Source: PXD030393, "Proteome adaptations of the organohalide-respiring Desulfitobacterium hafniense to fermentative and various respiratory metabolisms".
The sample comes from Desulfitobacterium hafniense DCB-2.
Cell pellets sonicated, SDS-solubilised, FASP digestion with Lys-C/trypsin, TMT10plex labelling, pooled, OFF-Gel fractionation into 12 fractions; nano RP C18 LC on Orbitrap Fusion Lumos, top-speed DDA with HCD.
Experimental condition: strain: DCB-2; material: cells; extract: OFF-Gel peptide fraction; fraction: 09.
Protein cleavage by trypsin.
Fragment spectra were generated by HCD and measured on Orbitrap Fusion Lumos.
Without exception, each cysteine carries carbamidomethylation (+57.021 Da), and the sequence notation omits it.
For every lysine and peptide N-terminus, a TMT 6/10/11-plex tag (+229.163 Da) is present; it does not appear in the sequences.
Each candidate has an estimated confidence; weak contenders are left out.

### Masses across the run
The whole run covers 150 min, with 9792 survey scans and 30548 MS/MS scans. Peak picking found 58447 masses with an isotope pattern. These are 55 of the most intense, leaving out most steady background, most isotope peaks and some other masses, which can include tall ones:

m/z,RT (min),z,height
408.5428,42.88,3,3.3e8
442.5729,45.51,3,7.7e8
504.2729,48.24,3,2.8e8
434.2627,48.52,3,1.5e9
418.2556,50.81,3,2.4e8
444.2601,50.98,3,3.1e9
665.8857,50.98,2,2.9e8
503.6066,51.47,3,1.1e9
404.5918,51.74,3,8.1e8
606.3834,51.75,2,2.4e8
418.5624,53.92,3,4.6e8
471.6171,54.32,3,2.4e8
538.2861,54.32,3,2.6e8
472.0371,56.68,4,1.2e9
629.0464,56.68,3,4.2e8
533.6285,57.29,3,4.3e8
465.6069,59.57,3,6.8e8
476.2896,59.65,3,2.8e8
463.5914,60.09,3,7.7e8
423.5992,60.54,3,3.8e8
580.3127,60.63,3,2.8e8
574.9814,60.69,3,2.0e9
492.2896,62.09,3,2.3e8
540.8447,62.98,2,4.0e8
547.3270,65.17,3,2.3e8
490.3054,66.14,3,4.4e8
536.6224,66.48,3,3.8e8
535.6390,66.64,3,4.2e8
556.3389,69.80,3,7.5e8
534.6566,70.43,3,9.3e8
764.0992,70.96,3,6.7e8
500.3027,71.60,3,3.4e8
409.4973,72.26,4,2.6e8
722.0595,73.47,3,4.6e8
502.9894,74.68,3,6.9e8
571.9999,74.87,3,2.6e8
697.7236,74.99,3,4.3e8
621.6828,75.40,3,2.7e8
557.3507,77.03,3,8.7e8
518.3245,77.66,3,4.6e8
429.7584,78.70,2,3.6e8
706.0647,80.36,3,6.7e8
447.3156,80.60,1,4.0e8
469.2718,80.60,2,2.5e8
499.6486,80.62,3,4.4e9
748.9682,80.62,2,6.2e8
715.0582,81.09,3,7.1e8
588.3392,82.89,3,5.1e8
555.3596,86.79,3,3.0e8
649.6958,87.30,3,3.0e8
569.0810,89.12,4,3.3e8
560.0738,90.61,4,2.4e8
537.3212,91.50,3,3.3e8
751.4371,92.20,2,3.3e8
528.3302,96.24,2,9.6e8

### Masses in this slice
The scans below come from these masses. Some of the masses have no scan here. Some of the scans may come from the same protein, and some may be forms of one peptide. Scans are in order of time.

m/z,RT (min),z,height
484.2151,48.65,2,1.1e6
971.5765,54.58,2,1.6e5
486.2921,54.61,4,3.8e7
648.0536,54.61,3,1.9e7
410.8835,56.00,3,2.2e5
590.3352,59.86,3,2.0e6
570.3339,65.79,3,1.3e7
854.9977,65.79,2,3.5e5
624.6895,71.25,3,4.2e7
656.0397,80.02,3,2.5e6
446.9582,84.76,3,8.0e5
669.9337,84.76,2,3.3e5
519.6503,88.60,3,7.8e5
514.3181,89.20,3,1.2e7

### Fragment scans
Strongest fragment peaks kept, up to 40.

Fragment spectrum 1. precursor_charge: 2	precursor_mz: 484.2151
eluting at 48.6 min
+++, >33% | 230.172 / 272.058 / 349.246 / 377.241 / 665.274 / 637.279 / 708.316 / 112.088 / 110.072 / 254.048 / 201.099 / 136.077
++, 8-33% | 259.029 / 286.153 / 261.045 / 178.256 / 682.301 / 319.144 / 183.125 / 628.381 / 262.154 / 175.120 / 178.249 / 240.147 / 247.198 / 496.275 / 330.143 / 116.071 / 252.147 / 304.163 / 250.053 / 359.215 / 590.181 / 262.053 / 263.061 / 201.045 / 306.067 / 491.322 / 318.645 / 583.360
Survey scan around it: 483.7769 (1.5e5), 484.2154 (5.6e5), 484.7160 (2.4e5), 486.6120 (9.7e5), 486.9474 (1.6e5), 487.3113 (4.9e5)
Hits: none found

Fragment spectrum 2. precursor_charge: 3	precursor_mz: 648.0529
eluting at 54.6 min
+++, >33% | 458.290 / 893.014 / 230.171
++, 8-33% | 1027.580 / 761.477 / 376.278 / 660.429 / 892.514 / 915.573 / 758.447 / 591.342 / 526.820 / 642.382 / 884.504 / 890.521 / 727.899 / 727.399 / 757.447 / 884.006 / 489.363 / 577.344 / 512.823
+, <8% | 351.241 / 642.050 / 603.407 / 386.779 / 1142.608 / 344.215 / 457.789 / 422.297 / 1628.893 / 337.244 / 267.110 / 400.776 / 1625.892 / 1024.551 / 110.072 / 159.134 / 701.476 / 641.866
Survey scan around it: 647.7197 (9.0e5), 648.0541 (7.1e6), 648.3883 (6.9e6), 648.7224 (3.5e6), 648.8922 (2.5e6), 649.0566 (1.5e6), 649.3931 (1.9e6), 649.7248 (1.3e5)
Hits:
#1 NKVDHETGNIK (prob. 99%)
Protein: Rhodanese domain protein (Dhaf_1225, B8G167)
Fragment ions: 458.290: b4(2+); 230.171: intact tag; 1027.580: y7; 761.477: y5; 376.278: y1; 660.429: y4; 915.573: b4; 591.342: b6(2+); 526.820: b5(2+); 642.382: precursor-NH3(3+); 890.521: y6; 727.899: b9(2+) iso1; 727.399: b9(2+); 489.363: y2; 351.241: b2(2+); 642.050: precursor-H2O(3+); 603.407: y3; 1142.608: y8; 344.215: b1; 267.110: HE internal; 400.776: b3(2+); 110.072: imm. H; 701.476: b2; 641.866: b7(2+)

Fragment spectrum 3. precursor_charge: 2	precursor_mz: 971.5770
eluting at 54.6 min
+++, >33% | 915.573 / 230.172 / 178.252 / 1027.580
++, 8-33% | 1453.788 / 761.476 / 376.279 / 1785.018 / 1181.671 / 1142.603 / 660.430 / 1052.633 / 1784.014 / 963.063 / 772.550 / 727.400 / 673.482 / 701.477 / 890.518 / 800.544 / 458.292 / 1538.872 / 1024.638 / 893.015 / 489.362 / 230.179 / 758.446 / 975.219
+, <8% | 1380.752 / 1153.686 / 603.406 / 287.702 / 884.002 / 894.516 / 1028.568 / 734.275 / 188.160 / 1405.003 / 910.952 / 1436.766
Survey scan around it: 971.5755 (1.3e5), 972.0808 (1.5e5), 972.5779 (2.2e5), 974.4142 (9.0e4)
Same neutral mass as scan 2, at another charge and at about the same time. The peaks in common include scan 2's y1, y2, y3, y4, y5, y6, y7 and y8.
Hits:
#1 NKVDHETGNIK (prob. 99%)
Protein: Rhodanese domain protein (Dhaf_1225, B8G167)
Fragment ions: 915.573: b4; 230.172: intact tag; 1027.580: y7; 1453.788: b9; 761.476: y5; 376.279: y1; 1181.671: b6; 1142.603: y8; 660.430: y4; 1052.633: b5; 963.063: precursor-NH3(2+); 772.550: a3; 727.400: b9(2+); 673.482: a2; 701.477: b2; 890.518: y6; 800.544: b3; 1024.638: a5; 489.362: y2; 1153.686: a6; 603.406: y3; 1436.766: b9-NH3

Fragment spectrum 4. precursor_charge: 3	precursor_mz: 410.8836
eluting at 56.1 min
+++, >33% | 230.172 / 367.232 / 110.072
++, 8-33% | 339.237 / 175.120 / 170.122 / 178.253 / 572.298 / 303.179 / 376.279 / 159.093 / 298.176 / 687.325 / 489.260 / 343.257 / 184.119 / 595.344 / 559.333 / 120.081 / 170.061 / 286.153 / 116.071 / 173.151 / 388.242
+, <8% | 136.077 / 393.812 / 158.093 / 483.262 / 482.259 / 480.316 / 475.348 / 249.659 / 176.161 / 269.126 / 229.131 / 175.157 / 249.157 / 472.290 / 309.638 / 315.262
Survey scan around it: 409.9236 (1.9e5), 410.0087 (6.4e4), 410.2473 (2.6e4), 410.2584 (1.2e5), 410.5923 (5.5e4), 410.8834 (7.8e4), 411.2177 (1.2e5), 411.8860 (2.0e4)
Hits:
#1 HIDM[Oxidation]WQR (prob. 80%)
#2 another sequence or form (prob. 20%)
Protein: Serine protease (Dhaf_3307, B8G2H5), if the peptide is right
Fragment ions: 230.172: intact tag; 367.232: b1; 110.072: imm. H; 339.237: a1; 175.120: y1; 572.298: y4-CH4SO; 303.179: y2; 159.093: imm. W; 298.176: b3(2+); 687.325: y5-CH4SO; 489.260: y3; 184.119: b1(2+); 595.344: b3; 286.153: y2-NH3; 158.093: y1-NH3; 480.316: b2

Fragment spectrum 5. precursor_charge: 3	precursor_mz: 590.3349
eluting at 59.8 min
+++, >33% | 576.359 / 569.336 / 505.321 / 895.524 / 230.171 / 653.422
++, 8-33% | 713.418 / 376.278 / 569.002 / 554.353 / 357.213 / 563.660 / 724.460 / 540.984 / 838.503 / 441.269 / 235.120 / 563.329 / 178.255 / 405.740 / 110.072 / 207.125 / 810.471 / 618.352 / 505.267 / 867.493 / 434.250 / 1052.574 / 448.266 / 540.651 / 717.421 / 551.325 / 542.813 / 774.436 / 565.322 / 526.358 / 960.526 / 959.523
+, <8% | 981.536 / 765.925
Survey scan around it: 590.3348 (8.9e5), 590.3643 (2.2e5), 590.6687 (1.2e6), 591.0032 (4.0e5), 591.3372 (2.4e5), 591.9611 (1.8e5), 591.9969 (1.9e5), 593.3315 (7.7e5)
Hits:
#1 M[Oxidation]QLVANGPHAEK (prob. 99%)
Protein: Serine protease (Dhaf_3307, B8G2H5)
Fragment ions: 576.359: y3; 505.321: y2; 895.524: b7-CH4SO; 230.171: intact tag; 653.422: b4-CH4SO; 713.418: y4; 376.278: y1; 569.002: precursor-CH4SO(3+); 554.353: b3-CH4SO; 357.213: y4(2+); 724.460: b5-CH4SO; 838.503: b6-CH4SO; 441.269: b2-CH4SO; 235.120: PH internal; 405.740: y5(2+); 110.072: imm. H; 207.125: PH-CO internal; 810.471: y5; 618.352: b3; 505.267: b2; 867.493: y6; 434.250: y6(2+); 1052.574: y8; 717.421: b4; 960.526: b7 iso1; 959.523: b7; 981.536: y7

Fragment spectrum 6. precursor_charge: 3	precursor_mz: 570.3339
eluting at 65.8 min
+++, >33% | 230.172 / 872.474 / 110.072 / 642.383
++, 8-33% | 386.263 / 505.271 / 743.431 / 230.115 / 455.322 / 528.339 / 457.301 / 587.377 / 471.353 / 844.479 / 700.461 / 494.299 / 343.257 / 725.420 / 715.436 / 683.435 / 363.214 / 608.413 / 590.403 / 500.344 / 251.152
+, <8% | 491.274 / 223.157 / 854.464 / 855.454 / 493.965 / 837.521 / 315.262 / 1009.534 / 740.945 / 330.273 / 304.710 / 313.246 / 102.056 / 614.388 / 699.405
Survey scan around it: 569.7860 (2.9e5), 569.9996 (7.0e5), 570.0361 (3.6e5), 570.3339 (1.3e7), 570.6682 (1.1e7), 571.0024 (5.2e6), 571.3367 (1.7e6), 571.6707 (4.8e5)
Hits:
#1 INANTEHLKPN (prob. 99%)
Protein: Rhodanese domain protein (Dhaf_1225, B8G167)
Fragment ions: 230.172: intact tag; 872.474: b6; 110.072: imm. H; 642.383: b4; 505.271: b7(2+); 743.431: b5; 230.115: y2; 455.322: KP internal; 528.339: b3; 457.301: b2; 587.377: y3; 471.353: LK internal; 844.479: a6; 700.461: y4; 343.257: b1; 725.420: b5-H2O; 715.436: a5; 683.435: y4-NH3; 608.413: HLK internal; 500.344: a3; 251.152: HL internal; 223.157: HL-CO internal; 854.464: b6-H2O; 855.454: b6-NH3; 837.521: y5; 315.262: a1; 1009.534: b7; 102.056: imm. E; 614.388: a4

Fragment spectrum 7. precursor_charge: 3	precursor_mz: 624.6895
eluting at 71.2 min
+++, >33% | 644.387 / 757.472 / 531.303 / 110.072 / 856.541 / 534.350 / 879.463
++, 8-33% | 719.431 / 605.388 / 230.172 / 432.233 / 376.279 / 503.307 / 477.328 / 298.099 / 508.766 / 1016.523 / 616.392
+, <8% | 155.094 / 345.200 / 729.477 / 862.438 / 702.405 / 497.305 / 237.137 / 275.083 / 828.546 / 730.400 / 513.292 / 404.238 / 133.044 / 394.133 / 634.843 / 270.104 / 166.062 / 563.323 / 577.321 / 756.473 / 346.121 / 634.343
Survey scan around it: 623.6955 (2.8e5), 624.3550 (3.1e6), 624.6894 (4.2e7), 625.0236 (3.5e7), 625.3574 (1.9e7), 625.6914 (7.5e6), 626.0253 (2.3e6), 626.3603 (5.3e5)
Hits:
#1 DSVILVHCNAGTK (prob. 99%)
Protein: Rhodanese domain protein (Dhaf_1225, B8G167)
Fragment ions: 644.387: b4; 757.472: b5; 531.303: b3; 110.072: imm. H; 856.541: b6; 534.350: y3; 879.463: y6; 719.431: y5; 605.388: y4; 230.172: intact tag; 432.233: b2; 376.279: y1; 503.307: a3; 477.328: y2; 298.099: HC internal; 508.766: y7(2+); 1016.523: y7; 616.392: a4; 345.200: b1; 729.477: a5; 862.438: y6-NH3; 702.405: y5-NH3; 497.305: b7(2+); 237.137: VH internal; 275.083: CN internal; 828.546: a6; 513.292: b3-H2O; 404.238: a2; 133.044: imm. C(cam); 634.843: b9(2+) iso1; 270.104: HC-CO internal; 577.321: b8(2+); 346.121: CNA internal; 634.343: b9(2+)

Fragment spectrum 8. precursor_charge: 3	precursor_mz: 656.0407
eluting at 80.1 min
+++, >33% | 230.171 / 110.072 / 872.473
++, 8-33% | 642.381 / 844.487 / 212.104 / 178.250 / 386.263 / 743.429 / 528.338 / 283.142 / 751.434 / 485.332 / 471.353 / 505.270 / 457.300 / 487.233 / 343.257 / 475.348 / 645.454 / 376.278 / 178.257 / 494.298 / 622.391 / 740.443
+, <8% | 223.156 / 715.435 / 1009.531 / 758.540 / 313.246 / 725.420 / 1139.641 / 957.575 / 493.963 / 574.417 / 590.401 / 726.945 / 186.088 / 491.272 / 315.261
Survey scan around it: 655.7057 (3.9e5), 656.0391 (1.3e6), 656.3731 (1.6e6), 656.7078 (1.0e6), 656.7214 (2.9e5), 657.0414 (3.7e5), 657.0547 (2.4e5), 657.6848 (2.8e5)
Against scan 6, this peptide measures about 257.12 Da heavier. The peaks in common include scan 6's b1, b2, b3, b4, b5, b6, b7 and b7(2+). Moved by the same mass: that scan's y2 to 487.233 (y4 here), y3 to 844.487 (y5 here), y4 to 957.575 (y6 here).
Hits:
#1 INANTEHLKPNAW (prob. 99%)
Protein: Rhodanese domain protein (Dhaf_1225, B8G167)
Fragment ions: 230.171: intact tag; 110.072: imm. H; 872.473: b6; 642.381: b4; 844.487: y5; 212.104: PN internal; 743.429: b5; 528.338: b3; 283.142: PNA internal; 471.353: LK internal; 505.270: b7(2+); 457.300: b2; 487.233: y4; 343.257: b1; 740.443: b9(2+); 715.435: a5; 1009.531: b7; 725.420: b5-H2O; 957.575: y6; 186.088: NA internal; 315.261: a1

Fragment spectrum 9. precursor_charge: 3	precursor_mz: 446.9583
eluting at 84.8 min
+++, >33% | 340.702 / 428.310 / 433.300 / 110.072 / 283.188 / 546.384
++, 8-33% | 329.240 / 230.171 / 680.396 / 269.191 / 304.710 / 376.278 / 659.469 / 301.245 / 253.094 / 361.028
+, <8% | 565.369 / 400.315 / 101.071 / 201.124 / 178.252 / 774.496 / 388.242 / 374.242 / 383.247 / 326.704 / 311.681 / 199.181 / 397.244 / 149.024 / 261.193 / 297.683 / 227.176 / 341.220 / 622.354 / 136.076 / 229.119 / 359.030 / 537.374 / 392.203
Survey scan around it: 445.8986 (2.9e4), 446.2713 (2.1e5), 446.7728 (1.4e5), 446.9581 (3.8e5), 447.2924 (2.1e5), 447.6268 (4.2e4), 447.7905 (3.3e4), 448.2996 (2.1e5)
Hits:
#1 VVHDLLGK (prob. 99%)
Protein: Serine protease (Dhaf_3307, B8G2H5)
Fragment ions: 340.702: b4(2+); 428.310: b2; 433.300: y2; 110.072: imm. H; 283.188: b3(2+); 546.384: y3; 329.240: b1; 230.171: intact tag; 680.396: b4; 376.278: y1; 659.469: y4; 301.245: a1; 253.094: HD internal; 565.369: b3; 400.315: a2; 201.124: DL-CO internal; 774.496: y5; 388.242: b5-H2O(2+); 199.181: LL-CO internal; 397.244: b5(2+); 227.176: LL internal; 229.119: DL internal; 537.374: a3

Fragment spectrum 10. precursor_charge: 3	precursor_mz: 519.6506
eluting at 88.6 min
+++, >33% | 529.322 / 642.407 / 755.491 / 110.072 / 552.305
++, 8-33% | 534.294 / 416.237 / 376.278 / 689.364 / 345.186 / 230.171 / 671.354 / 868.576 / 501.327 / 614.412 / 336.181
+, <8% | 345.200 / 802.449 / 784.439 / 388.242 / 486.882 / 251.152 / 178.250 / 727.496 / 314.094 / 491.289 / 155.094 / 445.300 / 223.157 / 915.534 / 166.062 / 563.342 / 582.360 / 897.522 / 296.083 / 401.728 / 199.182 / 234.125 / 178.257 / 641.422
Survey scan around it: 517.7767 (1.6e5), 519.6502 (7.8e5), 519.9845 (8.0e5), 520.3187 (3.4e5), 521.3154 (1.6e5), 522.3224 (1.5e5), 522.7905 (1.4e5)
Hits:
#1 DALILLH[Oxidation]CK (prob. 90%)
Protein: Rhodanese domain protein (Dhaf_1225, B8G167)
Fragment ions: 529.322: b3; 642.407: b4; 755.491: b5; 110.072: imm. H; 416.237: b2; 376.278: y1; 689.364: y3; 345.186: y3(2+); 230.171: intact tag; 671.354: y3-H2O; 868.576: b6; 501.327: a3; 614.412: a4; 345.200: b1; 802.449: y4; 784.439: y4-H2O; 388.242: a2; 727.496: a5; 314.094: H[Oxidation]C internal; 915.534: y5; 401.728: y4(2+)

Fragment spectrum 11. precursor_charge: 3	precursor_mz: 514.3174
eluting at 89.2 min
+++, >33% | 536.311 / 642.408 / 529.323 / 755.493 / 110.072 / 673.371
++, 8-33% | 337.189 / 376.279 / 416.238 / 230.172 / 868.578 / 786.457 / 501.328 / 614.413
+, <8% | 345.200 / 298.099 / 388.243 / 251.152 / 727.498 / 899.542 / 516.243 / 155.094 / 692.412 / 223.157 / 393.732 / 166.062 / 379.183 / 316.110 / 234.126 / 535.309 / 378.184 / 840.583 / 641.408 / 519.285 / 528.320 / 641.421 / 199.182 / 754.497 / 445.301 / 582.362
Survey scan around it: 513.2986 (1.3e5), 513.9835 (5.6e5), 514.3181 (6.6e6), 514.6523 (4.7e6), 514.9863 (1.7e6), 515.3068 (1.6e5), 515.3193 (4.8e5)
Against scan 10, the neutral mass is about 16.00 Da lighter. Shared peaks include scan 10's b1, b2, b3, b4, b5, b6 and y1. Moved by the same mass, divided by the ion's charge: that scan's y3 to 673.371, y3(2+) to 337.189, y4 to 786.457, y4(2+) to 393.732, y5 to 899.542.
Hits:
#1 DALILLHCK (prob. 99%)
Protein: Rhodanese domain protein (Dhaf_1225, B8G167)
Fragment ions: 536.311: y2; 642.408: b4; 529.323: b3; 755.493: b5; 110.072: imm. H; 673.371: y3; 337.189: y3(2+); 376.279: y1; 416.238: b2; 230.172: intact tag; 868.578: b6; 786.457: y4; 501.328: a3; 614.413: a4; 345.200: b1; 298.099: HC internal; 388.243: a2; 251.152: LH internal; 727.498: a5; 899.542: y5; 223.157: LH-CO internal; 393.732: y4(2+); 840.583: a6; 519.285: y2-NH3

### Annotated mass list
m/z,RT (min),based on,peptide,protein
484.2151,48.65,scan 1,not assigned,-
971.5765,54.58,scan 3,NKVDHETGNIK,Rhodanese domain protein (B8G167)
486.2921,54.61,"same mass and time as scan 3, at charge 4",NKVDHETGNIK,Rhodanese domain protein (B8G167)
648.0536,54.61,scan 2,NKVDHETGNIK,Rhodanese domain protein (B8G167)
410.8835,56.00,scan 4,HIDM[Oxidation]WQR (uncertain),"Serine protease (B8G2H5), if the peptide is right"
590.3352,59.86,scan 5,M[Oxidation]QLVANGPHAEK,Serine protease (B8G2H5)
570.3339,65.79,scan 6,INANTEHLKPN,Rhodanese domain protein (B8G167)
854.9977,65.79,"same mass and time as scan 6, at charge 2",INANTEHLKPN,Rhodanese domain protein (B8G167)
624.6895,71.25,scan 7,DSVILVHCNAGTK,Rhodanese domain protein (B8G167)
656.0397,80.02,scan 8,INANTEHLKPNAW,Rhodanese domain protein (B8G167)
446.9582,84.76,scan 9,VVHDLLGK,Serine protease (B8G2H5)
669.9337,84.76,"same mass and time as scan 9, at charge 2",VVHDLLGK,Serine protease (B8G2H5)
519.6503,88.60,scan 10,DALILLH[Oxidation]CK,Rhodanese domain protein (B8G167)
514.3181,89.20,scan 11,DALILLHCK,Rhodanese domain protein (B8G167)

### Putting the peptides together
- Scans 2, 3, 6, 7, 8, 10 and 11: 5 peptides of Rhodanese domain protein (Dhaf_1225, B8G167). These scans cover residues 119-127, 167-179, 198-208 and 238-250 of its 284 residues.
- Scans 5 and 9: 2 peptides of Serine protease (Dhaf_3307, B8G2H5). These scans cover residues 735-754 of its 929 residues. Scan 4 may belong here too.